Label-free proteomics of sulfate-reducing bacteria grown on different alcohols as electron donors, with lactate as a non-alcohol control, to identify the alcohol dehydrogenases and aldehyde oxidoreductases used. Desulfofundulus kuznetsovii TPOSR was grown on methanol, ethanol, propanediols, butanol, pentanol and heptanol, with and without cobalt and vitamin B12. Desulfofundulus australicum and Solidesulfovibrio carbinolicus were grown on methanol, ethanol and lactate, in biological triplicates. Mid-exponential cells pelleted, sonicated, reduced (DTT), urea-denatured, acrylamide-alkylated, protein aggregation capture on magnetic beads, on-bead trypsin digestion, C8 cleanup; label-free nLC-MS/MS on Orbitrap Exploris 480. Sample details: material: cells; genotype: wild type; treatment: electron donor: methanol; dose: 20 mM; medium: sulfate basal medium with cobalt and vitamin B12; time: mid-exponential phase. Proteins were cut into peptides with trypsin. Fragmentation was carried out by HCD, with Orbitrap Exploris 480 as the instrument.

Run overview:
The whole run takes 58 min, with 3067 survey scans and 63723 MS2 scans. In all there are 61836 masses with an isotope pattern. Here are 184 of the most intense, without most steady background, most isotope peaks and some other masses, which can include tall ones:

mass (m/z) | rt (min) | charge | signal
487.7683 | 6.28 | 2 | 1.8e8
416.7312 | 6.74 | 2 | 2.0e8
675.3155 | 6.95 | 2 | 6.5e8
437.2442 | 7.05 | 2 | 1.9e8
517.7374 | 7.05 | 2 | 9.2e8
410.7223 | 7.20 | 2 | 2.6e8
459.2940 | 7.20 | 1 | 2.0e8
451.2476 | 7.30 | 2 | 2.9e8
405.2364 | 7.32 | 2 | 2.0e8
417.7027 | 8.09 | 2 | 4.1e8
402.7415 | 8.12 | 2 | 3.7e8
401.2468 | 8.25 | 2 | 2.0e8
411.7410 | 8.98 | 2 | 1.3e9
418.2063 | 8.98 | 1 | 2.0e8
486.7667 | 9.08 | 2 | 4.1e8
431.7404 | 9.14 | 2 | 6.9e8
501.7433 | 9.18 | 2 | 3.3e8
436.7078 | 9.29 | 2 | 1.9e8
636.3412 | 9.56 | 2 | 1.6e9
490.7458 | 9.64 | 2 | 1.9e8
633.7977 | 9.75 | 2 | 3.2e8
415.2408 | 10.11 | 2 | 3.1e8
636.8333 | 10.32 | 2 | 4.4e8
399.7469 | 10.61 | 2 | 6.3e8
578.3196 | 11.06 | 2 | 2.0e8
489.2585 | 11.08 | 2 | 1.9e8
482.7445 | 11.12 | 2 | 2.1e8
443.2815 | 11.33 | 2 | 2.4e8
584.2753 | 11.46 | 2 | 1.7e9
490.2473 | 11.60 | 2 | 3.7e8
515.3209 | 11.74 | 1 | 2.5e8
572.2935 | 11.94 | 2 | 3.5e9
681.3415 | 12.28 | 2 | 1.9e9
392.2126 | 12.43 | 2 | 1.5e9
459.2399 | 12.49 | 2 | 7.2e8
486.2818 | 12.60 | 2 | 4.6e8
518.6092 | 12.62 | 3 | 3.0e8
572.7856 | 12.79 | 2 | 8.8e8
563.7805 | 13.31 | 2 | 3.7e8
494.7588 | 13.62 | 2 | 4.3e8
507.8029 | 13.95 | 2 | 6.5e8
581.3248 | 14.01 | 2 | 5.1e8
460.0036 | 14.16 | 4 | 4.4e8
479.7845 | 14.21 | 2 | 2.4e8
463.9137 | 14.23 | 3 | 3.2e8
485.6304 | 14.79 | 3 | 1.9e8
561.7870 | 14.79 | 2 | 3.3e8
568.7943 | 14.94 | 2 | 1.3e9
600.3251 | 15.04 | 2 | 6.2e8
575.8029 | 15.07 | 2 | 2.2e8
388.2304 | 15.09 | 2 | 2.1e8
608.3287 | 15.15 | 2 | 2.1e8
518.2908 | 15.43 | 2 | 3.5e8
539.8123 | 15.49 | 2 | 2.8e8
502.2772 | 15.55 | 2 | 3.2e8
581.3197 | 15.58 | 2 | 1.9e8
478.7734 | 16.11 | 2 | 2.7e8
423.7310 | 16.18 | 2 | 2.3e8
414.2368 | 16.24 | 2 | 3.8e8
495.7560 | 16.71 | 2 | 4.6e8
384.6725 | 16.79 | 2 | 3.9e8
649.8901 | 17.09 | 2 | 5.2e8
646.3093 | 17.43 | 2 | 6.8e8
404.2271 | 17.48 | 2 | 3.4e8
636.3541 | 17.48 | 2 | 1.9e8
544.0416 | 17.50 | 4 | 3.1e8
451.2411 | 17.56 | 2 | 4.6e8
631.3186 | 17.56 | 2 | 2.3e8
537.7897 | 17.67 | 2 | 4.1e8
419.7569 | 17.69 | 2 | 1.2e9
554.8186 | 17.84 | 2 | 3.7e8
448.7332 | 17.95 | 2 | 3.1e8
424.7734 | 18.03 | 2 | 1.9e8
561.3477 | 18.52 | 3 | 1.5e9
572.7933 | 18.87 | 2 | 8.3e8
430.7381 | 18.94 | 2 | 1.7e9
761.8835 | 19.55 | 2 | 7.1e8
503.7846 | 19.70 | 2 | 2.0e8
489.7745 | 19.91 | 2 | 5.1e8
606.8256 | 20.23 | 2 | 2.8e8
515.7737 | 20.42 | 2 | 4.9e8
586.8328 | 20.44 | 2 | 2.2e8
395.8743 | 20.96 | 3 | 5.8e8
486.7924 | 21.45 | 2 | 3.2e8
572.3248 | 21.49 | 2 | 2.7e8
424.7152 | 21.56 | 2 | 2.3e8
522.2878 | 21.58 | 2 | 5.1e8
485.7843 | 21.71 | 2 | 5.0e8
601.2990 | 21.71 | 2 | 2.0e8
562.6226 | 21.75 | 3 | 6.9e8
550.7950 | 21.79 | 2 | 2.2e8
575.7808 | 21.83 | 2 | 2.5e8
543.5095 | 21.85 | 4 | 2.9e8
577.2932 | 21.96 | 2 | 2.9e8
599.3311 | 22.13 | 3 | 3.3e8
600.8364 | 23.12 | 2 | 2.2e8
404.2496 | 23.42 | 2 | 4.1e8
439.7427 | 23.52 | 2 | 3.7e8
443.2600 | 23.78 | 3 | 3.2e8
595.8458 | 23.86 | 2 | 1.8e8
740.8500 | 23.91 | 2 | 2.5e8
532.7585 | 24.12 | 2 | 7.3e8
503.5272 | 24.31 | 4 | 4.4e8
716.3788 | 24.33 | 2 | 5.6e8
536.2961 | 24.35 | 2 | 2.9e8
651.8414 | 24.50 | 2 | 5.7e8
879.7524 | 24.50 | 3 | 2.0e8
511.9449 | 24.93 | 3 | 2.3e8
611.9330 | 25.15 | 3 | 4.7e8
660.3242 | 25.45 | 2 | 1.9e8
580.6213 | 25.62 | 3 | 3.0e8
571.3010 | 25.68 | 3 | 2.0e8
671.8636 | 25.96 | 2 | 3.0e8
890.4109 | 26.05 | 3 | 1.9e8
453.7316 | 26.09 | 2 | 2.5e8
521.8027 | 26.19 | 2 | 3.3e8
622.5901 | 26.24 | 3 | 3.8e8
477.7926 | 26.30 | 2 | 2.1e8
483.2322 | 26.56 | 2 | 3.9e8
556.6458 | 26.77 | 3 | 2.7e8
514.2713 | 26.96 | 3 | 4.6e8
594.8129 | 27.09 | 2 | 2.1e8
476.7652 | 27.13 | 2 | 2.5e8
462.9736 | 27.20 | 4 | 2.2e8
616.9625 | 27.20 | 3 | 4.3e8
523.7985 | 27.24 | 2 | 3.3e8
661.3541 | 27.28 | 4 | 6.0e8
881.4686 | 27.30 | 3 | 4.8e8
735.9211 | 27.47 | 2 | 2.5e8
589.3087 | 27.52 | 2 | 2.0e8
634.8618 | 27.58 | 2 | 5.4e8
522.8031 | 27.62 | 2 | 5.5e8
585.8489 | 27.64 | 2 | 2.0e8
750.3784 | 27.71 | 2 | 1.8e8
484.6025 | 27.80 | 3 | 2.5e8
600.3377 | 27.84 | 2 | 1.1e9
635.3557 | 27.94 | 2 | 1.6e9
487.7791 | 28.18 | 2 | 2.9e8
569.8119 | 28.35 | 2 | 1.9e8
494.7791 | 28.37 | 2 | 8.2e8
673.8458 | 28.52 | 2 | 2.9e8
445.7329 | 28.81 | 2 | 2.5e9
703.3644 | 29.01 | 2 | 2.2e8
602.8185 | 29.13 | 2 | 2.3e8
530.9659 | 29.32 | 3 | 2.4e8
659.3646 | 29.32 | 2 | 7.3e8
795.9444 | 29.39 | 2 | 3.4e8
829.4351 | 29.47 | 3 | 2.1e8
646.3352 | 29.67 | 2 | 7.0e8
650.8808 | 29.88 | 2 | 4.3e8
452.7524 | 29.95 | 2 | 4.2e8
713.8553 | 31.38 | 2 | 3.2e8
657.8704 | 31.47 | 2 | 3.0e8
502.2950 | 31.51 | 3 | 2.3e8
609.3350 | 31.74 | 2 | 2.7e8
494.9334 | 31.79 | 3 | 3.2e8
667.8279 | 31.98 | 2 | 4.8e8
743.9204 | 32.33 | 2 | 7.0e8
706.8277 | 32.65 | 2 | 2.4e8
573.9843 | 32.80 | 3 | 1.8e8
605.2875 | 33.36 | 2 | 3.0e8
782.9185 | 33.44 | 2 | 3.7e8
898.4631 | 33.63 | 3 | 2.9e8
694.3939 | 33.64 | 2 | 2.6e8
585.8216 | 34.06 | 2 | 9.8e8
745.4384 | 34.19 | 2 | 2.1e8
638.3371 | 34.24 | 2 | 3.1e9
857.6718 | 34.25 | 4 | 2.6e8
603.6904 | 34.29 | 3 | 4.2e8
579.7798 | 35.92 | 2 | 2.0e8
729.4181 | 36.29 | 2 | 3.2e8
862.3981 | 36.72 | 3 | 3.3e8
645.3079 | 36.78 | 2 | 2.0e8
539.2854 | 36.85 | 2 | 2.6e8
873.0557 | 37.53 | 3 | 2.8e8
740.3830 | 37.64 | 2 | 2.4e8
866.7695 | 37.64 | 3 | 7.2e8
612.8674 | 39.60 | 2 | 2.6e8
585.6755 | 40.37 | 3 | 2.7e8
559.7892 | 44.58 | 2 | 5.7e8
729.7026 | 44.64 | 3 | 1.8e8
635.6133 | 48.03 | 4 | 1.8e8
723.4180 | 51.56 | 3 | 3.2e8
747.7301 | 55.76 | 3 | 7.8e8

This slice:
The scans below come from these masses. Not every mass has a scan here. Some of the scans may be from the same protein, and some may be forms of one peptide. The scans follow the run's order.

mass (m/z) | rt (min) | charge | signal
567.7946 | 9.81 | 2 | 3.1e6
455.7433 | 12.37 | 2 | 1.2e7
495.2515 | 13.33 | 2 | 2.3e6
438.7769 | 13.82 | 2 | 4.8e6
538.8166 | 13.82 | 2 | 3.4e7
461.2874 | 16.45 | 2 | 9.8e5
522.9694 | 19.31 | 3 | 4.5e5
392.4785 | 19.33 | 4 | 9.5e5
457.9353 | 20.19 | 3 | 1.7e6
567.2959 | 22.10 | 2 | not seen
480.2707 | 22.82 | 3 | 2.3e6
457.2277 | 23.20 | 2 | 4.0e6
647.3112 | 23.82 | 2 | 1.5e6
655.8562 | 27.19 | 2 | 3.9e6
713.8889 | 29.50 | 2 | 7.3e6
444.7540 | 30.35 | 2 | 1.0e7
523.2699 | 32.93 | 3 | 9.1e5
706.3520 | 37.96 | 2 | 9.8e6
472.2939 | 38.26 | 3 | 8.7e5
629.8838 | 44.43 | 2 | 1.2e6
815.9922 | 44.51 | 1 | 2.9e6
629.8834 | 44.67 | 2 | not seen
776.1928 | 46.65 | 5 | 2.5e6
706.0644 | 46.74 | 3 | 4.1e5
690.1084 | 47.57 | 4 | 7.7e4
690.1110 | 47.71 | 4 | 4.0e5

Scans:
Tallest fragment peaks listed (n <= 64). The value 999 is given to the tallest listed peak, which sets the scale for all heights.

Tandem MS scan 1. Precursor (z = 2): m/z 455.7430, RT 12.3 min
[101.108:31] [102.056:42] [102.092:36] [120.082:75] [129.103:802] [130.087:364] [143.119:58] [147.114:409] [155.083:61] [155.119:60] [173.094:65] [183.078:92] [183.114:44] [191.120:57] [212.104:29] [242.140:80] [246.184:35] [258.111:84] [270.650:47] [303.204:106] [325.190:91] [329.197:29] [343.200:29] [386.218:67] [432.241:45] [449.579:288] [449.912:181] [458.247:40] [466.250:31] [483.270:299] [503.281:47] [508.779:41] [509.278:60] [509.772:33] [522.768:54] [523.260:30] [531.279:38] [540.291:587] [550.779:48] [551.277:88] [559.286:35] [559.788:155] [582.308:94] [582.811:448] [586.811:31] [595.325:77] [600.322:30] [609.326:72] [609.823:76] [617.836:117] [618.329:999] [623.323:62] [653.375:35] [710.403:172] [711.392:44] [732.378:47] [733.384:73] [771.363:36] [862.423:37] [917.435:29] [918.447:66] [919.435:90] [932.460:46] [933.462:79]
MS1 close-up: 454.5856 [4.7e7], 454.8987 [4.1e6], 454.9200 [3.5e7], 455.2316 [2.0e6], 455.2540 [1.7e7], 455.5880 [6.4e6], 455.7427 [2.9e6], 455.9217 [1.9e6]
Proposed peptides:
1) EAGLGPGPGR - confident
From: Glutamate--tRNA ligase (gltX, A0A4P6HHH1, Solidesulfovibrio carbinolicus)
Interpreted peaks: 102.056 is a1, 173.094 is a2, 183.078 is b2-H2O, 212.104 is GPG internal, 242.140 is y5 2+, 258.111 is b3, 270.650 is y6 2+, 325.190 is GLGP internal, 329.197 is y3, 386.218 is y4, 466.250 is y5-NH3, 483.270 is y5, 523.260 is y6-NH3, 540.291 is y6, 653.375 is y7, 710.403 is y8

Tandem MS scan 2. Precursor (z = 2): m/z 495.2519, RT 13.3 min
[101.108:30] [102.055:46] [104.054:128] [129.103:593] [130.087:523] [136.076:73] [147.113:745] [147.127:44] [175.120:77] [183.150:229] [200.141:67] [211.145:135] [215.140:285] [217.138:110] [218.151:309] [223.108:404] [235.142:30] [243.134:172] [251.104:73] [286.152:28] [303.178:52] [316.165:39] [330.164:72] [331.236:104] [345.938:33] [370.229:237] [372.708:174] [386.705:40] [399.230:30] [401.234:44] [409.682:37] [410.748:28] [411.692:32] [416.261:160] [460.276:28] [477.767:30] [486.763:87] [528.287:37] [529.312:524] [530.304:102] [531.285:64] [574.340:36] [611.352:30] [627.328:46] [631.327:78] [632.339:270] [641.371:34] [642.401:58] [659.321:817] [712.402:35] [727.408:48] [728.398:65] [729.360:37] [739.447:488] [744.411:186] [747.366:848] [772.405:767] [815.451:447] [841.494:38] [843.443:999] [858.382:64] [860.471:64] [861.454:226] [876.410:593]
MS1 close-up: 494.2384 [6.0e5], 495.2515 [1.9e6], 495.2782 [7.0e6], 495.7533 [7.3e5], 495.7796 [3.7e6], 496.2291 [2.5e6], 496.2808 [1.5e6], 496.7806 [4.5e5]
Proposed peptides:
1) IEDTDLQR - confident
From: Glutamate--tRNA ligase (gltX, A0A4P6HHH1, Solidesulfovibrio carbinolicus)
Interpreted peaks: 102.055 is immonium E, 175.120 is y1, 215.140 is a2, 243.134 is b2, 286.152 is y2-NH3, 303.178 is y2, 330.164 is a3, 399.230 is y3-NH3, 416.261 is y3, 531.285 is y4, 632.339 is y5, 729.360 is y6-H2O, 747.366 is y6, 876.410 is y7

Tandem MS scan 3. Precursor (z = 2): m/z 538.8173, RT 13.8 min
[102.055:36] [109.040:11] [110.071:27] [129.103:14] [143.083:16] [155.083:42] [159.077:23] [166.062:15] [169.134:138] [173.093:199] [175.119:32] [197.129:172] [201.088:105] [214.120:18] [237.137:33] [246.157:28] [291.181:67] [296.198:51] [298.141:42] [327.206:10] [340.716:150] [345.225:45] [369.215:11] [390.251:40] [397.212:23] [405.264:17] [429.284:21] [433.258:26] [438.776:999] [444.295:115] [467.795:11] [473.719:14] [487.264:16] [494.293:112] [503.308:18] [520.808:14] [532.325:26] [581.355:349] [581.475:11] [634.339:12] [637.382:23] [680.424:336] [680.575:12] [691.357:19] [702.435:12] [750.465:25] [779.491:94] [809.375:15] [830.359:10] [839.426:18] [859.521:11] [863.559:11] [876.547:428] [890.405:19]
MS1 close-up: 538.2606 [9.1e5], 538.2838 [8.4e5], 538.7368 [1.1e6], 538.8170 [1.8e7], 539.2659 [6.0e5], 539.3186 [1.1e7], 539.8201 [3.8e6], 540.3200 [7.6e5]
Proposed peptides:
1) AEPVVHVVAR - confident
From: Antibiotic biosynthesis monooxygenase (C3Y92_04855, A0A4P6HHV5, Solidesulfovibrio carbinolicus)
Interpreted peaks: 102.055 is immonium E, 110.071 is immonium H, 169.134 is PV-CO internal, 173.093 is a2, 175.119 is y1, 197.129 is PV internal, 201.088 is b2, 237.137 is VH internal, 246.157 is y2, 291.181 is y5 2+, 296.198 is PVV internal, 298.141 is b3, 340.716 is y6 2+, 345.225 is y3, 369.215 is a4, 390.251 is y7 2+, 397.212 is b4, 433.258 is PVVH internal, 438.776 is y8 2+, 444.295 is y4, 494.293 is y9-H2O 2+, 532.325 is PVVHV internal, 581.355 is y5, 680.424 is y6, 779.491 is y7, 859.521 is y8-NH3, 876.547 is y8

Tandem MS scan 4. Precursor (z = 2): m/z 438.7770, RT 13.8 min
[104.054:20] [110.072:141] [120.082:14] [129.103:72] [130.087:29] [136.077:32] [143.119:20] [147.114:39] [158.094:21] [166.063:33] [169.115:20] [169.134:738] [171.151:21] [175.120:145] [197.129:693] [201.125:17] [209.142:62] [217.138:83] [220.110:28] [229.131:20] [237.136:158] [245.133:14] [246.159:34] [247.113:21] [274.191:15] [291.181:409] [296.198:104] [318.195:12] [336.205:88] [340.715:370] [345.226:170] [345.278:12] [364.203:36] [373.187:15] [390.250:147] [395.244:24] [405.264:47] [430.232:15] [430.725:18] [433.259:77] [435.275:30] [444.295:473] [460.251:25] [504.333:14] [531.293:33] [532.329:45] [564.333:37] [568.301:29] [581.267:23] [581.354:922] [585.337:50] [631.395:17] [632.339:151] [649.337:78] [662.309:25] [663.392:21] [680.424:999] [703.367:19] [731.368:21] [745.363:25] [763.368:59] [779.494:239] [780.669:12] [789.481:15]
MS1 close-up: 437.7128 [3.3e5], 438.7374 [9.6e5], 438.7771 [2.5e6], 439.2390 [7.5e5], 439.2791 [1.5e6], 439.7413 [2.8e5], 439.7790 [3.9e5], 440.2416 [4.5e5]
Against scan 3, the neutral mass is about 200.08 Da lighter. The two peak together, so the shorter may have broken off the longer in the ion source. Recurring here: that scan's y3, y4, y5, y5 2+, y6, y6 2+, y7 and y7 2+. Shifted by that mass: that scan's b4 to 197.129 (b2 here).
Proposed peptides:
1) PVVHVVAR - confident
From: Antibiotic biosynthesis monooxygenase (C3Y92_04855, A0A4P6HHV5, Solidesulfovibrio carbinolicus)
Interpreted peaks: 110.072 is immonium H, 158.094 is y1-NH3, 169.134 is a2, 175.120 is y1, 197.129 is b2, 209.142 is VH-CO internal, 229.131 is y2-NH3, 237.136 is VH internal, 246.159 is y2, 291.181 is y5 2+, 296.198 is b3, 336.205 is VVH internal, 340.715 is y6 2+, 345.226 is y3, 390.250 is y7 2+, 405.264 is a4, 433.259 is b4, 435.275 is VVHV internal, 444.295 is y4, 504.333 is a5, 532.329 is b5, 564.333 is y5-NH3, 581.354 is y5, 631.395 is b6, 663.392 is y6-NH3, 680.424 is y6, 779.494 is y7

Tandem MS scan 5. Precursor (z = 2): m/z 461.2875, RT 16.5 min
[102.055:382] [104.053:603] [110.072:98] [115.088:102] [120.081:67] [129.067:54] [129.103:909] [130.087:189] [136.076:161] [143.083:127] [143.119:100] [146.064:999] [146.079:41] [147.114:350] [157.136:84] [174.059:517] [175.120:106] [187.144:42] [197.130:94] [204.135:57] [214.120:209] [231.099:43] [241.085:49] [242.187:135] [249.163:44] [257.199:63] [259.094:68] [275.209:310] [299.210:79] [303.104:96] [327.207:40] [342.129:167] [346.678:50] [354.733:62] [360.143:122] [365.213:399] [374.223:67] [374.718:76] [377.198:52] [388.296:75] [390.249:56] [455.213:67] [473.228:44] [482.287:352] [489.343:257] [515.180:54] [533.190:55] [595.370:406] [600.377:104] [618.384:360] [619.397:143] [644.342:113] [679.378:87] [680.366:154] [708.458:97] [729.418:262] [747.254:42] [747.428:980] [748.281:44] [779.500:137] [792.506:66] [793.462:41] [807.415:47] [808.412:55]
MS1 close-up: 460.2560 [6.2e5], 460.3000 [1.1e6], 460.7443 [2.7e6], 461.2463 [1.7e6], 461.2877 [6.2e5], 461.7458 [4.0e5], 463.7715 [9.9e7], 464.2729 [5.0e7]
Proposed peptides:
1) AAAIIGHLR - confident
From: histidine kinase (C3Y92_09275, A0A4V0YQT3, Solidesulfovibrio carbinolicus)
Interpreted peaks: 110.072 is immonium H, 115.088 is a2, 143.083 is b2, 175.120 is y1, 214.120 is b3, 299.210 is a4, 327.207 is b4, 354.733 is y6 2+, 390.249 is y7 2+, 482.287 is y4, 595.370 is y5, 708.458 is y6, 779.500 is y7

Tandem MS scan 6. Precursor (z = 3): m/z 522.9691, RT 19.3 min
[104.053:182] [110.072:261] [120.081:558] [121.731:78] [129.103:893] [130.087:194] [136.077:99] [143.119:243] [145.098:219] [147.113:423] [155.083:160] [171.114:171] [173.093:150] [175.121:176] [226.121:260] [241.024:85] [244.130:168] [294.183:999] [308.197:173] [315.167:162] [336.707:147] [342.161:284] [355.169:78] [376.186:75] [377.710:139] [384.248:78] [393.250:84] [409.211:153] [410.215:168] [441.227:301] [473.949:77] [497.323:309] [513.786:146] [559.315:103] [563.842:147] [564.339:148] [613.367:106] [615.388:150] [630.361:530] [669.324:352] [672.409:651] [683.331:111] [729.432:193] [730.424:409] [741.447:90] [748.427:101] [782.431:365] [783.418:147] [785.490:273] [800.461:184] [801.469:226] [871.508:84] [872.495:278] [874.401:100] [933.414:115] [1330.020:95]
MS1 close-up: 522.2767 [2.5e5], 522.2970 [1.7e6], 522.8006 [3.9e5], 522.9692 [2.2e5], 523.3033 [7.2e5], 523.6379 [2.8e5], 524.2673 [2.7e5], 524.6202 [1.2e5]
Proposed peptides:
1) FGHVPMILGPDKKK - confident
From: Glutamate--tRNA ligase (gltX, A0A4P6HHH1, Solidesulfovibrio carbinolicus)
Interpreted peaks: 104.053 is immonium M, 110.072 is immonium H, 120.081 is immonium F, 129.103 is y1-H2O, 130.087 is y1-NH3, 147.113 is y1, 308.197 is y5 2+, 336.707 is y6 2+, 342.161 is b3, 384.248 is y7-H2O 2+, 393.250 is y7 2+, 441.227 is b4, 473.949 is y13 3+, 563.842 is y10 2+, 564.339 is y10 2+ M+1, 613.367 is y11 2+, 615.388 is y5, 669.324 is b6, 672.409 is y6, 785.490 is y7
Likely also present: ATAAVAELAAR, charge 2, m/z 522.30; its peaks: 173.093 is b2, 175.121 is y1, 244.130 is b3, 315.167 is b4, 630.361 is y6, 729.432 is y7, 871.508 is y9

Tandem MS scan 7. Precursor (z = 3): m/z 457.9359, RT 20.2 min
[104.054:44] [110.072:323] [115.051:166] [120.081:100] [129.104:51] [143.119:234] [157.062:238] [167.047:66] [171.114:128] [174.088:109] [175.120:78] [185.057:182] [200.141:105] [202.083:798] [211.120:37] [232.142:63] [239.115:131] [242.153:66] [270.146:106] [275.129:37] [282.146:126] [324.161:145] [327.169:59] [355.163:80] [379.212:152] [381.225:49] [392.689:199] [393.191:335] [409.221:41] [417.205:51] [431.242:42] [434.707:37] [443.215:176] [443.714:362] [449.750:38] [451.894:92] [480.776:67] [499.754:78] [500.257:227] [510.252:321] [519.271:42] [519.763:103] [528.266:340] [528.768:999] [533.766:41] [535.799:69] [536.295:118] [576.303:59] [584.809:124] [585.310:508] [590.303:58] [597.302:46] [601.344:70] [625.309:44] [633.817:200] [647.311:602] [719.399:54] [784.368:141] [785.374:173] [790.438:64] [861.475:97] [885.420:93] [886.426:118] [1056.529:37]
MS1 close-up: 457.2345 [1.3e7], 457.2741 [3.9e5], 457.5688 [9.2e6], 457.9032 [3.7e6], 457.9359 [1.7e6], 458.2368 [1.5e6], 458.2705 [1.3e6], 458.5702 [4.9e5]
Proposed peptides:
1) GLIQVAAGLHHQK - probable
From: DUF309 domain-containing protein (C3Y92_05070, A0A4P6HJ84, Solidesulfovibrio carbinolicus)
Interpreted peaks: 110.072 is immonium H, 129.104 is y1-H2O, 143.119 is a2, 171.114 is b2, 431.242 is y8 2+, 480.776 is y9 2+, 536.295 is y10-NH3 2+, 601.344 is y11 2+, 719.399 is y6, 790.438 is y7, 861.475 is y8
Likely also present: SNLGLTHHMFGR, charge 3, m/z 457.23; its peaks: 175.120 is y1, 202.083 is b2, 232.142 is y2, 379.212 is y3, 510.252 is y4, 647.311 is y5, 784.368 is y6, 885.420 is y7

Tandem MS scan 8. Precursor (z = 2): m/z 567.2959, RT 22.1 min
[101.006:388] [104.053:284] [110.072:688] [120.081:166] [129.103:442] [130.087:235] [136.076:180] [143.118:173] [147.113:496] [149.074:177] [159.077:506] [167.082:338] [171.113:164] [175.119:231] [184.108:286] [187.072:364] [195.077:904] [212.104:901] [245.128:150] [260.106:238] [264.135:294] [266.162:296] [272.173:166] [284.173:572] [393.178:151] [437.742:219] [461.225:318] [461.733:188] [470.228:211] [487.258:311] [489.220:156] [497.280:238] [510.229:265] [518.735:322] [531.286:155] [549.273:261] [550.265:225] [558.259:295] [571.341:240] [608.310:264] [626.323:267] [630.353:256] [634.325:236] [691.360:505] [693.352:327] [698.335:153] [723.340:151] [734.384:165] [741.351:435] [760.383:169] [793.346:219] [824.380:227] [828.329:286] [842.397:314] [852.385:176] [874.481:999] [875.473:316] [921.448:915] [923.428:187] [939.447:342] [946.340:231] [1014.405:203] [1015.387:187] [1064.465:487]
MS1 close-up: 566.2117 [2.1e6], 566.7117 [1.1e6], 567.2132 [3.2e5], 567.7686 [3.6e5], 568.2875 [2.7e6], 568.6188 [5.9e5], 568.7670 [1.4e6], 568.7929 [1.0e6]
Proposed peptides:
1) MQPFVSAPTR - probable
From: SiaC family regulatory phosphoprotein domain-containing protein (C3Y92_07500, A0A4P6I060, Solidesulfovibrio carbinolicus)
Interpreted peaks: 104.053 is immonium M, 120.081 is immonium F, 175.119 is y1, 260.106 is b2, 437.742 is y8 2+, 531.286 is y5, 630.353 is y6, 874.481 is y8

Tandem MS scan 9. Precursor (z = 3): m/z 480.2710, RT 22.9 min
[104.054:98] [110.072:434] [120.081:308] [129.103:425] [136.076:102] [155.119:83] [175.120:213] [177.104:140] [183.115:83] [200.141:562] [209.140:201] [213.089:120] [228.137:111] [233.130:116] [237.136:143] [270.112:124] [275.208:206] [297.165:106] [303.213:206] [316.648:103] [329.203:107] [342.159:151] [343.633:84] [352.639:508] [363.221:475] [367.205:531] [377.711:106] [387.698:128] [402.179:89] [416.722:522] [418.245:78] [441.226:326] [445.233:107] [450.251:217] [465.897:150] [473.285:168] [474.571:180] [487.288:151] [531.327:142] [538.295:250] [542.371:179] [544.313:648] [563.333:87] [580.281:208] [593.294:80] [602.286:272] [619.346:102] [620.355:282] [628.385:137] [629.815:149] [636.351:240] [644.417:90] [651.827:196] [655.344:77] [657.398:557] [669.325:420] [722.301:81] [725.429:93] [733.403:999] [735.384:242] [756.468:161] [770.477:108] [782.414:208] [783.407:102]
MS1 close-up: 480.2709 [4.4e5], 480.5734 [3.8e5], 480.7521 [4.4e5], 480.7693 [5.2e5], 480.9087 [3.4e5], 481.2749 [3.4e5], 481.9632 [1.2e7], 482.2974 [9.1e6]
Against scan 6, the neutral mass is about 128.09 Da lighter. The peaks in common include that scan's b3, b4 and b6. Moved by the same mass, divided by the ion's charge: that scan's y5 to 487.288 (y4 here), y6 to 544.313 (y5 here), y7 to 657.398 (y6 here), y7 2+ to 329.203 (y6 2+ here).
Proposed peptides:
1) FGHVPMILGPDKK - confident
From: Glutamate--tRNA ligase (gltX, A0A4P6HHH1, Solidesulfovibrio carbinolicus)
Interpreted peaks: 104.054 is immonium M, 110.072 is immonium H, 120.081 is immonium F, 129.103 is y1-H2O, 177.104 is a2, 270.112 is GPD internal, 275.208 is y2, 329.203 is y6 2+, 342.159 is b3, 441.226 is b4, 487.288 is y4, 544.313 is y5, 657.398 is y6, 669.325 is b6, 770.477 is y7, 782.414 is b7
Likely also present: KTDDFDALIDKR, charge 3, m/z 479.59; its peaks: 175.120 is y1, 418.245 is y3, 531.327 is y4, 644.417 is y5, 722.301 is b6

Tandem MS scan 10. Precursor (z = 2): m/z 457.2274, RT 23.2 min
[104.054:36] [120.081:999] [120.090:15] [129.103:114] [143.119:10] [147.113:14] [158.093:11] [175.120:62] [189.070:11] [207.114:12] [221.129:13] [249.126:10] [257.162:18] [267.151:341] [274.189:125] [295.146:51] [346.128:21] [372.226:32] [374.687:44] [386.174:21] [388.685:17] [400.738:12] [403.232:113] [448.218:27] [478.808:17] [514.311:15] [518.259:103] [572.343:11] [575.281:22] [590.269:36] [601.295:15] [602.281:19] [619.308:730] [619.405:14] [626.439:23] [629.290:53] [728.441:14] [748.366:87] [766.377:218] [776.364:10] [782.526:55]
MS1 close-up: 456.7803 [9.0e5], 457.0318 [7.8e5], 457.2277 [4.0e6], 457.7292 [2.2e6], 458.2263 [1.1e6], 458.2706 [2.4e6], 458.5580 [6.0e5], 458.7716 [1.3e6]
Proposed peptides:
1) FFTDEVR - confident
From: Glutamate--tRNA ligase (gltX, A0A4P6HHH1, Solidesulfovibrio carbinolicus)
Interpreted peaks: 120.081 is immonium F, 158.093 is y1-NH3, 175.120 is y1, 221.129 is FT-CO internal, 249.126 is FT internal, 257.162 is y2-NH3, 267.151 is a2, 274.189 is y2, 295.146 is b2, 346.128 is TDE internal, 374.687 is y6-H2O 2+, 403.232 is y3, 448.218 is precursor-H2O 2+, 518.259 is y4, 601.295 is y5-H2O, 602.281 is y5-NH3, 619.308 is y5, 748.366 is y6-H2O, 766.377 is y6

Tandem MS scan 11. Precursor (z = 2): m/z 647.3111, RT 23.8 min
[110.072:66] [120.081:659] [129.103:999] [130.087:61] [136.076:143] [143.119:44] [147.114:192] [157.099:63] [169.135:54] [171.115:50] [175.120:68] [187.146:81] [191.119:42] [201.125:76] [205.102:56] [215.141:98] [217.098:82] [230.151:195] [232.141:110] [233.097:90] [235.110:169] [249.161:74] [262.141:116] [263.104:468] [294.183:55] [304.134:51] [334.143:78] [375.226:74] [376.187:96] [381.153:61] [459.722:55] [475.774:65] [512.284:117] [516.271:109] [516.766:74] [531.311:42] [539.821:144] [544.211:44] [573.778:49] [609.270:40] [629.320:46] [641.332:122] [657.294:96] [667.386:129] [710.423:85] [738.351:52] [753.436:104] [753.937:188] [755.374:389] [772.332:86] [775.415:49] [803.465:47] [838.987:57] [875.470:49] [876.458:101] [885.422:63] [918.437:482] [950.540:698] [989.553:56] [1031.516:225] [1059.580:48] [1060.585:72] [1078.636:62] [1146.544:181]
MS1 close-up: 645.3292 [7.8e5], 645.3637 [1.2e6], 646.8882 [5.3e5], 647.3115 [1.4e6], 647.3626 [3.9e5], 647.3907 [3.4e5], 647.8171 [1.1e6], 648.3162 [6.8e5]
Proposed peptides:
1) FDLYNEHIDK - confident
From: Glutamate--tRNA ligase (gltX, A0A4P6HHH1, Solidesulfovibrio carbinolicus)
Interpreted peaks: 110.072 is immonium H, 120.081 is immonium F, 129.103 is y1-H2O, 130.087 is y1-NH3, 136.076 is immonium Y, 147.114 is y1, 235.110 is a2, 262.141 is y2, 263.104 is b2, 375.226 is y3, 376.187 is b3, 381.153 is NEH internal, 459.722 is y7 2+, 512.284 is y4, 516.271 is y8 2+, 573.778 is y9 2+, 641.332 is y5, 738.351 is y6-NH3, 755.374 is y6, 918.437 is y7, 1031.516 is y8, 1146.544 is y9

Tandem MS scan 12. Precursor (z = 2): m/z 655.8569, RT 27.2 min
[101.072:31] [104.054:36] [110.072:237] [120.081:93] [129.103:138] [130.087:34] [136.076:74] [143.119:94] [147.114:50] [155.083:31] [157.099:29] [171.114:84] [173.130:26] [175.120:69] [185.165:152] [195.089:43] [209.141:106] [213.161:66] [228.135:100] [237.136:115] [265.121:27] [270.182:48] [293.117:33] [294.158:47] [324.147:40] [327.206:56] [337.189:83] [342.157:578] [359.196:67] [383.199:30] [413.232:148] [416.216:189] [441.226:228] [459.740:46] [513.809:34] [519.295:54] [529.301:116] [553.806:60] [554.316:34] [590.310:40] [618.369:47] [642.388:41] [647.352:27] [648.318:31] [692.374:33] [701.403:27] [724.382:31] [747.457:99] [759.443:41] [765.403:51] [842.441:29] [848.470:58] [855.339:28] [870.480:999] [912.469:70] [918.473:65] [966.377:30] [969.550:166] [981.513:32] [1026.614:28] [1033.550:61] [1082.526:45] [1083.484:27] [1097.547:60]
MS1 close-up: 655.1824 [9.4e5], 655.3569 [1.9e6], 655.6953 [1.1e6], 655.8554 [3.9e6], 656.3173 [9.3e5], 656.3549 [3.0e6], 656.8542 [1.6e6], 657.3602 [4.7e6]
Compared with scan 9, the neutral mass is about 128.09 Da lighter. Shared peaks include that scan's b3 and b4. Moved by the same mass: that scan's y2 to 147.114 (y1 here), y4 to 359.196 (y3 here), y5 to 416.216 (y4 here), y6 to 529.301 (y5 here), y7 to 642.388 (y6 here).
Proposed peptides:
1) FGHVPMILGPDK - confident
From: Glutamate--tRNA ligase (gltX, A0A4P6HHH1, Solidesulfovibrio carbinolicus)
Interpreted peaks: 104.054 is immonium M, 110.072 is immonium H, 120.081 is immonium F, 129.103 is y1-H2O, 130.087 is y1-NH3, 143.119 is LG-CO internal, 147.114 is y1, 155.083 is GP internal, 171.114 is LG internal, 195.089 is GH internal, 209.141 is HV-CO internal, 237.136 is HV internal, 294.158 is GHV internal, 324.147 is b3-H2O, 342.157 is b3, 359.196 is y3, 413.232 is a4, 416.216 is y4, 441.226 is b4, 529.301 is y5, 553.806 is y10 2+, 642.388 is y6, 870.480 is y8, 969.550 is y9

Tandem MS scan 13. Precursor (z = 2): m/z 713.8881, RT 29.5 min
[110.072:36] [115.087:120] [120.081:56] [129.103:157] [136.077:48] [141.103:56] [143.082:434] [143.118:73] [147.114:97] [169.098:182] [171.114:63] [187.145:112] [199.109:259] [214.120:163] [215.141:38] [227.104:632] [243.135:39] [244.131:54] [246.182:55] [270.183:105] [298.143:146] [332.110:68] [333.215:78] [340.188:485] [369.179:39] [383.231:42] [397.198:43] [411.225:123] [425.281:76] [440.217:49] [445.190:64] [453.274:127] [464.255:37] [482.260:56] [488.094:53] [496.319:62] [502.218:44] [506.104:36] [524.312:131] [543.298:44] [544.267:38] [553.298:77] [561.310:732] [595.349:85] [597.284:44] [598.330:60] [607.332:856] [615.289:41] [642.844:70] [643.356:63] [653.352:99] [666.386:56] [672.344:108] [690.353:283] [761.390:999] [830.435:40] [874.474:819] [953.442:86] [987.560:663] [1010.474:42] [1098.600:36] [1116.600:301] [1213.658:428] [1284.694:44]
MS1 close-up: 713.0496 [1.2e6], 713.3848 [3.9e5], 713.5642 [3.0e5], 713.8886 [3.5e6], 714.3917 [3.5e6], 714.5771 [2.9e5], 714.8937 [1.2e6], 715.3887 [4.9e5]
Proposed peptides:
1) AAAPELLAEPMSVK - confident
From: Antibiotic biosynthesis monooxygenase (C3Y92_04855, A0A4P6HHV5, Solidesulfovibrio carbinolicus)
Interpreted peaks: 115.087 is a2, 129.103 is y1-H2O, 141.103 is AP-CO internal, 143.082 is b2, 147.114 is y1, 169.098 is AP internal, 199.109 is PE-CO internal, 214.120 is b3, 215.141 is EL-CO internal, 227.104 is PE internal, 243.135 is EL internal, 246.182 is y2, 298.143 is APE internal, 333.215 is y3, 340.188 is PEL internal, 369.179 is AAPE internal, 411.225 is APEL internal, 440.217 is b5, 453.274 is PELL internal, 464.255 is y4, 524.312 is PELLA internal, 543.298 is y5-H2O, 553.298 is b6, 561.310 is y5, 598.330 is y11-H2O 2+, 607.332 is y11 2+, 653.352 is PELLAE internal, 666.386 is b7, 672.344 is y6-H2O, 690.353 is y6, 761.390 is y7, 874.474 is y8, 987.560 is y9, 1098.600 is y10-H2O, 1116.600 is y10, 1213.658 is y11, 1284.694 is y12

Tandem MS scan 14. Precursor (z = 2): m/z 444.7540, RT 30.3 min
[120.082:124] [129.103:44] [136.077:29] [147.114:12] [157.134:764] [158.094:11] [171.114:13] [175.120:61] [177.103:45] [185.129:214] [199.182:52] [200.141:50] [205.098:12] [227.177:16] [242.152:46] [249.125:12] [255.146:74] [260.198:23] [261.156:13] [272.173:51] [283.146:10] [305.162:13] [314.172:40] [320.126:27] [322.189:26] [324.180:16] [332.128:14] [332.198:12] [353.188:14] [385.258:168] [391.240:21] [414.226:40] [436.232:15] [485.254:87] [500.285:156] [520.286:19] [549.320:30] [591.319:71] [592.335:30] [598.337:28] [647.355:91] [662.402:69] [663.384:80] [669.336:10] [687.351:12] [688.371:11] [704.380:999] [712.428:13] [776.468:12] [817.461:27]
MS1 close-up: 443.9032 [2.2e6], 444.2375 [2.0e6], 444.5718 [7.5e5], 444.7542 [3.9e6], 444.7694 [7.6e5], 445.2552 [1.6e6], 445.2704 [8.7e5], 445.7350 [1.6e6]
Proposed peptides:
1) ALGFDLPR - confident
From: Glutamate--tRNA ligase (gltX, A0A4P6HHH1, Solidesulfovibrio carbinolicus)
Interpreted peaks: 120.082 is immonium F, 157.134 is a2, 158.094 is y1-NH3, 171.114 is LG internal, 175.120 is y1, 177.103 is GF-CO internal, 185.129 is b2, 205.098 is GF internal, 242.152 is b3, 255.146 is y2-NH3, 272.173 is y2, 320.126 is GFD internal, 324.180 is y5 2+, 385.258 is y3, 500.285 is y4, 647.355 is y5, 687.351 is y6-NH3, 704.380 is y6, 817.461 is y7

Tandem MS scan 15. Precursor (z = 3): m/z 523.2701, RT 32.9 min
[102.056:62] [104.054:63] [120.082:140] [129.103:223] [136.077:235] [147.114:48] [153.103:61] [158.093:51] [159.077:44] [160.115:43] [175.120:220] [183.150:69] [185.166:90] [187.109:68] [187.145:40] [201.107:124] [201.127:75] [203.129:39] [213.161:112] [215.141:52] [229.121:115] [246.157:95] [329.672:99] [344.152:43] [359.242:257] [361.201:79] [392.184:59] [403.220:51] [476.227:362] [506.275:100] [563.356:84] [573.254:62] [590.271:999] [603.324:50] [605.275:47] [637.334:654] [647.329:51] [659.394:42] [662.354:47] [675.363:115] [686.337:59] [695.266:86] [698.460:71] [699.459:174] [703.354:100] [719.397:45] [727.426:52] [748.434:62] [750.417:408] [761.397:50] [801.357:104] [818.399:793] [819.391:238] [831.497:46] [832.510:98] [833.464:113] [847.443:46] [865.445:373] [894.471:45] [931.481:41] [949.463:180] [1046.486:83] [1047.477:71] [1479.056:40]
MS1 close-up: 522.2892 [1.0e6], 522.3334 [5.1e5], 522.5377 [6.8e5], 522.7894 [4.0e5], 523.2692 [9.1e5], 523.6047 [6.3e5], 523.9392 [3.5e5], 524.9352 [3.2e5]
Proposed peptides:
1) RGFDNLDLDYLAR - confident
From: Glutamate--tRNA ligase (gltX, A0A4P6HHH1, Solidesulfovibrio carbinolicus)
Interpreted peaks: 120.082 is immonium F, 136.077 is immonium Y, 158.093 is y1-NH3, 175.120 is y1, 229.121 is LD internal, 246.157 is y2, 359.242 is y3, 361.201 is b3, 392.184 is LDY internal, 476.227 is b4, 590.271 is b5, 637.334 is y5, 675.363 is a6, 703.354 is b6, 750.417 is y6, 801.357 is b7-NH3, 865.445 is y7, 1046.486 is b9

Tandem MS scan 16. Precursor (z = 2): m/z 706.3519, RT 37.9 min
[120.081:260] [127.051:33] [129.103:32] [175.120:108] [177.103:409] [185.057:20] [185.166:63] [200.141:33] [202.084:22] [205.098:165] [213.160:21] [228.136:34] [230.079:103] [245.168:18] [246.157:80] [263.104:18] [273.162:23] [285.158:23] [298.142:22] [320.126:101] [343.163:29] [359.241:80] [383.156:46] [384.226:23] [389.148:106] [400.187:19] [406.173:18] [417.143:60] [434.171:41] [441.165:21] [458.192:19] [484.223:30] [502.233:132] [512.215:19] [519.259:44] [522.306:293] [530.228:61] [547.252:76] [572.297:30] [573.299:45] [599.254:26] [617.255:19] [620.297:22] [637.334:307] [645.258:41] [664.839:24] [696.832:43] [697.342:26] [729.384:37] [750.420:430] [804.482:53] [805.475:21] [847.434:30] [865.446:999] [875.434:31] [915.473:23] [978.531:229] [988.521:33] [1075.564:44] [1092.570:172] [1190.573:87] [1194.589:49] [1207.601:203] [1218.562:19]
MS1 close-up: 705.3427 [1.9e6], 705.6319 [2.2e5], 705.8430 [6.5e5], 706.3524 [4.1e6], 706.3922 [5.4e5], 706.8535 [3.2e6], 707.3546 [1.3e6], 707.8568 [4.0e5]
Against scan 15, the neutral mass is about 156.10 Da lighter. Shared peaks include that scan's y1, y2, y3, y5, y6 and y7. Moved by the same mass: scan 15's b3 to 205.098 (b2 here), b4 to 320.126 (b3 here), b5 to 434.171 (b4 here), b6 to 547.252 (b5 here).
Proposed peptides:
1) GFDNLDLDYLAR - confident
From: Glutamate--tRNA ligase (gltX, A0A4P6HHH1, Solidesulfovibrio carbinolicus)
Interpreted peaks: 120.081 is immonium F, 175.120 is y1, 177.103 is a2, 200.141 is NL-CO internal, 202.084 is DN-CO internal, 205.098 is b2, 228.136 is NL internal, 230.079 is DN internal, 246.157 is y2, 263.104 is FD internal, 320.126 is b3, 343.163 is DNL internal, 359.241 is y3, 406.173 is a4, 417.143 is b4-NH3, 434.171 is b4, 458.192 is DNLD internal, 519.259 is a5, 522.306 is y4, 530.228 is b5-NH3, 547.252 is b5, 637.334 is y5, 645.258 is b6-NH3, 697.342 is precursor-H2O 2+, 750.420 is y6, 847.434 is y7-H2O, 865.446 is y7, 978.531 is y8, 1092.570 is y9, 1190.573 is y10-NH3, 1207.601 is y10

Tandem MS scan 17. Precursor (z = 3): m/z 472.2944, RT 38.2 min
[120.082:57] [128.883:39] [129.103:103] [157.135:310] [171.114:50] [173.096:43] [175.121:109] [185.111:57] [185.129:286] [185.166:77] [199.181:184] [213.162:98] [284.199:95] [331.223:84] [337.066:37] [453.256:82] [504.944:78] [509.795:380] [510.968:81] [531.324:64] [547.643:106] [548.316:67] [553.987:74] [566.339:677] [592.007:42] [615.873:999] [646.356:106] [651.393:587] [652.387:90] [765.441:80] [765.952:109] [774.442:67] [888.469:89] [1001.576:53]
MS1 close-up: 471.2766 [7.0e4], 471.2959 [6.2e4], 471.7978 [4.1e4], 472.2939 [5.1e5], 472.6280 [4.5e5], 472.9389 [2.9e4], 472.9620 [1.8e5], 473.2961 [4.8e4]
Proposed peptides:
1) LAVLLNAFLERR - confident
From: Glutamate--tRNA ligase (gltX, A0A4P6HHH1, Solidesulfovibrio carbinolicus)
Interpreted peaks: 120.082 is immonium F, 157.135 is a2, 171.114 is AV internal, 175.121 is y1, 185.129 is b2, 185.166 is VL-CO internal, 213.162 is VL internal, 284.199 is b3, 331.223 is y2, 453.256 is y7 2+, 509.795 is y8 2+, 566.339 is y9 2+, 615.873 is y10 2+, 651.393 is y11 2+, 888.469 is y7-NH3

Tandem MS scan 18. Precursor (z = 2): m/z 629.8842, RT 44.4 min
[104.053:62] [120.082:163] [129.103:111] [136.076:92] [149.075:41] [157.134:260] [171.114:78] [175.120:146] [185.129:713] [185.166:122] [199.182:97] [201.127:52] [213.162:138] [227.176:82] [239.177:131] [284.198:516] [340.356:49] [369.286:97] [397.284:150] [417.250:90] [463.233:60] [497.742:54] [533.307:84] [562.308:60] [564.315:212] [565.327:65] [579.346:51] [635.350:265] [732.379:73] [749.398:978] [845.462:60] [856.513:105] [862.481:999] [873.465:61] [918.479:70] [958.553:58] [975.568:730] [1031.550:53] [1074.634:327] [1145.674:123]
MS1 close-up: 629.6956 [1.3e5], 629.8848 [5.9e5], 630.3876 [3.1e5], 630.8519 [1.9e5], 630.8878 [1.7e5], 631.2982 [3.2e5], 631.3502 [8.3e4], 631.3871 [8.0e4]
Relative to scan 17, the neutral mass is about 156.11 Da lighter. The peaks in common include that scan's b2, b3 and y1.
Proposed peptides:
1) LAVLLNAFLER - confident
From: Glutamate--tRNA ligase (gltX, A0A4P6HHH1, Solidesulfovibrio carbinolicus)
Interpreted peaks: 120.082 is immonium F, 157.134 is a2, 171.114 is AV internal, 175.120 is y1, 185.129 is b2, 185.166 is VL-CO internal, 199.182 is LL-CO internal, 213.162 is VL internal, 227.176 is LL internal, 284.198 is b3, 369.286 is a4, 397.284 is b4, 417.250 is y3, 564.315 is y4, 635.350 is y5, 732.379 is y6-NH3, 749.398 is y6, 845.462 is y7-NH3, 862.481 is y7, 975.568 is y8, 1074.634 is y9, 1145.674 is y10
Likely also present: YRNPVLILGDAIVGQMK, charge 3, m/z 629.69; its peaks: 463.233 is y4, 562.308 is y5, 856.513 is b7, 918.479 is y9

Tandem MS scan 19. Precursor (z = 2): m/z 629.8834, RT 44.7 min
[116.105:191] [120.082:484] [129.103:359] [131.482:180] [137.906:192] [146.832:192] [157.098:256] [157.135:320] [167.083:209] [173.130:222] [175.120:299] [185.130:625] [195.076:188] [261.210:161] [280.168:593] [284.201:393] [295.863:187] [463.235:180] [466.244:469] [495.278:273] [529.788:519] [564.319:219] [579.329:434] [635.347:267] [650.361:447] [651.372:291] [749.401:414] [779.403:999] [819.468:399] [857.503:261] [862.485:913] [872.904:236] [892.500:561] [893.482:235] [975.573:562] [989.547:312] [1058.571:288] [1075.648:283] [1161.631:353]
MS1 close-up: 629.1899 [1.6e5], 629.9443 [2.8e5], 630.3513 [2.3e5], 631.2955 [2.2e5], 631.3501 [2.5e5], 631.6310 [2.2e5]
Same precursor as scan 18 and at about the same time. Shared peaks include scan 18's b2, b3, y1, y4, y6, y7 and y8.
Proposed peptides:
1) LAVLLNAFLER - confident
From: Glutamate--tRNA ligase (gltX, A0A4P6HHH1, Solidesulfovibrio carbinolicus)
Interpreted peaks: 120.082 is immonium F, 157.135 is a2, 175.120 is y1, 185.130 is b2, 284.201 is b3, 564.319 is y4, 749.401 is y6, 862.485 is y7, 975.573 is y8

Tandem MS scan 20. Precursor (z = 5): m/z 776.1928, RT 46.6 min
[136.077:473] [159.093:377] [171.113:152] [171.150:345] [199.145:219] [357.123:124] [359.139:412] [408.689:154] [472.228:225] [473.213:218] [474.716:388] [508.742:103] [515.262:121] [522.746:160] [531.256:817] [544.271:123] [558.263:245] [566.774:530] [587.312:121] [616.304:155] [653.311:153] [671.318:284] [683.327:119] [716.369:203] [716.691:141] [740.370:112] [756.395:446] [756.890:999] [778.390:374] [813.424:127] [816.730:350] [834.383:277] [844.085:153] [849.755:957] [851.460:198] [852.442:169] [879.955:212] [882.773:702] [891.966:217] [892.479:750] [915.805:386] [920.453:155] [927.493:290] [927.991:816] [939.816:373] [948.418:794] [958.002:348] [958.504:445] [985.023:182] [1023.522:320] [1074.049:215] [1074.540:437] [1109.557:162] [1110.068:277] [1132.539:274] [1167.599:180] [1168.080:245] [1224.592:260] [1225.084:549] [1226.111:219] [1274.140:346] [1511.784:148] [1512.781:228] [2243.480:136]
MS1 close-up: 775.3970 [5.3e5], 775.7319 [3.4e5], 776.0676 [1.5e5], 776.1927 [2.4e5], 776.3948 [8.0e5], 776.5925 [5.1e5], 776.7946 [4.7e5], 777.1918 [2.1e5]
Proposed peptides:
1) RGDGSPTYNLAVVVDDATMGVTHIIRGDDHLNNTPR - probable
From: Glutamate--tRNA ligase (gltX, A0A4P6HHH1, Solidesulfovibrio carbinolicus)
Interpreted peaks: 136.077 is immonium Y, 171.113 is AV internal, 171.150 is VV-CO internal, 199.145 is VV internal, 408.689 is b8-H2O 2+, 473.213 is b5, 474.716 is b9 2+, 522.746 is b10-NH3 2+, 531.256 is b10 2+, 558.263 is b11-NH3 2+, 566.774 is b11 2+, 616.304 is b12 2+, 653.311 is b7-H2O, 671.318 is b7, 716.369 is y19 3+, 778.390 is y21 3+, 816.730 is y22 3+, 834.383 is b8, 849.755 is y23 3+, 851.460 is y7, 879.955 is y15 2+, 882.773 is y24 3+, 915.805 is y25 3+, 948.418 is b9, 958.002 is y17 2+, 958.504 is y17 2+ M+1, 1023.522 is y18 2+, 1074.049 is y19 2+, 1109.557 is y20 2+, 1110.068 is y20 2+ M+1, 1132.539 is b11, 1224.592 is y22 2+, 1225.084 is y22 2+ M+1, 1274.140 is y23 2+

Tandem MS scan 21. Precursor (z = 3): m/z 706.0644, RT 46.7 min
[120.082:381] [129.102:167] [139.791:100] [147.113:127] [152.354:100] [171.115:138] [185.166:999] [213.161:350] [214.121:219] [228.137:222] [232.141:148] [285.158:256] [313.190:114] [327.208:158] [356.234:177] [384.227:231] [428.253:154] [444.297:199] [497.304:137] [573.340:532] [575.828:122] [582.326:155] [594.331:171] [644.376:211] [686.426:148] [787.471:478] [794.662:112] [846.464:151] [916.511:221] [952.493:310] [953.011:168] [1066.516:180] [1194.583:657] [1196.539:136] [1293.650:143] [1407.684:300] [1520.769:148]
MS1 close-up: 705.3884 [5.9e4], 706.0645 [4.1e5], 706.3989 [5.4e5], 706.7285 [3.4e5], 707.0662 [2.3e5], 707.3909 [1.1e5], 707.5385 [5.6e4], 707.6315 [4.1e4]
Proposed peptides:
1) VAVTGVTASPGLFETIEVLGR - probable
From: Glutamate--tRNA ligase (gltX, A0A4P6HHH1, Solidesulfovibrio carbinolicus)
Interpreted peaks: 120.082 is immonium F, 171.115 is b2, 232.141 is y2, 428.253 is b5, 444.297 is y4, 573.340 is y5, 686.426 is y6, 787.471 is y7, 916.511 is y8
Likely also present: IVGGVAVINVGAATETEMKEK, charge 3, m/z 706.05; its peaks: 147.113 is y1, 213.161 is b2, 1066.516 is y9, 1194.583 is y11, 1293.650 is y12, 1407.684 is y13, 1520.769 is y14

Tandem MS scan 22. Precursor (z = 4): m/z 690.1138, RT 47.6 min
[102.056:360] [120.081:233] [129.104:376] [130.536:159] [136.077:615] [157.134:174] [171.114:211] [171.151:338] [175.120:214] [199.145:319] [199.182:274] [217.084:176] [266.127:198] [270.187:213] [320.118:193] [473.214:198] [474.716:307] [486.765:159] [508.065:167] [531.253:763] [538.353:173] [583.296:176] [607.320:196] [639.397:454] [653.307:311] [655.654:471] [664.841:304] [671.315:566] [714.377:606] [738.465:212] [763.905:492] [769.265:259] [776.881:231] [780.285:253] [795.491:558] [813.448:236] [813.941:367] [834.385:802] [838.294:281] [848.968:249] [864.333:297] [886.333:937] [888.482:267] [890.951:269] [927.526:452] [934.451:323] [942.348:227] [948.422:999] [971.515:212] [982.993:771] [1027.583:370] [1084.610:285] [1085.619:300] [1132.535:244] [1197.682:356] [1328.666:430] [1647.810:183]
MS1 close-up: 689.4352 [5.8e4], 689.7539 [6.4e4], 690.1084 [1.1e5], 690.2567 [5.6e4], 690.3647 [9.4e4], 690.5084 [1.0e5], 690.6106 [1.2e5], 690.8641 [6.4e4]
Against scan 20, this peptide measures about 1119.50 Da lighter. The peaks in common include that scan's b5, b7, b8, b9, b9 2+, b10 2+ and b11. Shifted by that mass, divided by the ion's charge: that scan's y22 2+ to 664.841 (y12 2+ here), y23 2+ to 714.377 (y13 2+ here).
Proposed peptides:
1) RGDGSPTYNLAVVVDDATMGVTHIIR - confident
From: Glutamate--tRNA ligase (gltX, A0A4P6HHH1, Solidesulfovibrio carbinolicus)
Interpreted peaks: 136.077 is immonium Y, 171.114 is AV internal, 171.151 is VV-CO internal, 175.120 is y1, 199.145 is VV internal, 473.214 is b5, 474.716 is b9 2+, 531.253 is b10 2+, 538.353 is y4, 607.320 is y11 2+, 639.397 is y5, 653.307 is b7-H2O, 664.841 is y12 2+, 671.315 is b7, 714.377 is y13 2+, 738.465 is y6, 763.905 is y14 2+, 795.491 is y7, 813.448 is y15 2+, 834.385 is b8, 848.968 is y16 2+, 948.422 is b9, 1027.583 is y9, 1132.535 is b11, 1328.666 is y12

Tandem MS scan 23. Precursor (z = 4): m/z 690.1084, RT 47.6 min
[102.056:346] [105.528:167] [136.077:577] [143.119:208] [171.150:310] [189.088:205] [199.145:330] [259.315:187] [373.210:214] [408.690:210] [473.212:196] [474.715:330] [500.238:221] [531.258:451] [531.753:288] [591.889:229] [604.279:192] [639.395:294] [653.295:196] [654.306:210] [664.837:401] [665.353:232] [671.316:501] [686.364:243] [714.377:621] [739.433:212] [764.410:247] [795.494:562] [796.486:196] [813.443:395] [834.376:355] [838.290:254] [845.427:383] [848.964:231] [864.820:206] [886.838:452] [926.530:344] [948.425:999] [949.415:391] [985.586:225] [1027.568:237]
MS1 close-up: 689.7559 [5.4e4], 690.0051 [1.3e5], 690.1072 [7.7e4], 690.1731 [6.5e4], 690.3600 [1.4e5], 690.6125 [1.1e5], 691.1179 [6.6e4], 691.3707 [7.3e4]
The same precursor as scan 22 and at about the same time. Shared peaks include that scan's b10 2+, y5, y7, y9, y12 2+, y13 2+, y15 2+ and y16 2+.
Proposed peptides:
1) RGDGSPTYNLAVVVDDATMGVTHIIR - probable
From: Glutamate--tRNA ligase (gltX, A0A4P6HHH1, Solidesulfovibrio carbinolicus)
Interpreted peaks: 136.077 is immonium Y, 171.150 is VV-CO internal, 199.145 is VV internal, 408.690 is b8-H2O 2+, 473.212 is b5, 474.715 is b9 2+, 531.258 is b10 2+, 639.395 is y5, 653.295 is b7-H2O, 664.837 is y12 2+, 671.316 is b7, 714.377 is y13 2+, 795.494 is y7, 813.443 is y15 2+, 834.376 is b8, 848.964 is y16 2+, 926.530 is y8, 948.425 is b9, 1027.568 is y9

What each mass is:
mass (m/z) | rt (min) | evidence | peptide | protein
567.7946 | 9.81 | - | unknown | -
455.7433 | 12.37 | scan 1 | EAGLGPGPGR | gltX
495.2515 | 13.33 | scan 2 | IEDTDLQR | gltX
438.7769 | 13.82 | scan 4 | PVVHVVAR | Antibiotic biosynthesis monooxygenase (A0A4P6HHV5)
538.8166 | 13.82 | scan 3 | AEPVVHVVAR | Antibiotic biosynthesis monooxygenase (A0A4P6HHV5)
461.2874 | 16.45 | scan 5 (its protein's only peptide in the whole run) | AAAIIGHLR | histidine kinase (A0A4V0YQT3) (rests on one peptide)
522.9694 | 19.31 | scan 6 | FGHVPMILGPDKKK | gltX
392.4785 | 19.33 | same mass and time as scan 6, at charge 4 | FGHVPMILGPDKKK | gltX
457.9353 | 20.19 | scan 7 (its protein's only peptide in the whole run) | GLIQVAAGLHHQK | DUF309 domain-containing protein (A0A4P6HJ84) (rests on one peptide)
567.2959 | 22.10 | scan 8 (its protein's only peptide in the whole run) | MQPFVSAPTR | SiaC family regulatory phosphoprotein domain-containing protein (A0A4P6I060) (rests on one peptide)
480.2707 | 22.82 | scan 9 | FGHVPMILGPDKK | gltX
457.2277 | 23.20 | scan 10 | FFTDEVR | gltX
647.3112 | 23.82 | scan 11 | FDLYNEHIDK | gltX
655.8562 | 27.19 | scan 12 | FGHVPMILGPDK | gltX
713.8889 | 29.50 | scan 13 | AAAPELLAEPMSVK | Antibiotic biosynthesis monooxygenase (A0A4P6HHV5)
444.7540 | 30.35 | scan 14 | ALGFDLPR | gltX
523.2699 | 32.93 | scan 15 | RGFDNLDLDYLAR | gltX
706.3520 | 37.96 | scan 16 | GFDNLDLDYLAR | gltX
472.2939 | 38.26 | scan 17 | LAVLLNAFLERR | gltX
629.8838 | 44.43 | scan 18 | LAVLLNAFLER | gltX
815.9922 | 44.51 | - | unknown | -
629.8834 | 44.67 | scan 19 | LAVLLNAFLER | gltX
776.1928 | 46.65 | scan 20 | RGDGSPTYNLAVVVDDATMGVTHIIRGDDHLNNTPR | gltX
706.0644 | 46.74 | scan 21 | VAVTGVTASPGLFETIEVLGR | gltX
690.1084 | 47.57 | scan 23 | RGDGSPTYNLAVVVDDATMGVTHIIR | gltX
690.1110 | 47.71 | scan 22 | RGDGSPTYNLAVVVDDATMGVTHIIR | gltX

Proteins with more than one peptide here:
- Scans 1, 2, 6, 9, 10, 11, 12, 14, 15, 16, 17, 18, 19, 20, 21, 22 and 23: 15 peptides of Glutamate--tRNA ligase (gltX, A0A4P6HHH1, Solidesulfovibrio carbinolicus). These scans cover residues 42-49, 80-89, 128-137, 173-208, 215-236, 318-341, 380-386 and 431-451 of its 464 residues.
- Scans 3, 4 and 13: 3 peptides of Antibiotic biosynthesis monooxygenase (C3Y92_04855, A0A4P6HHV5, Solidesulfovibrio carbinolicus). These scans cover residues 2-11 and 80-93 of its 101 residues.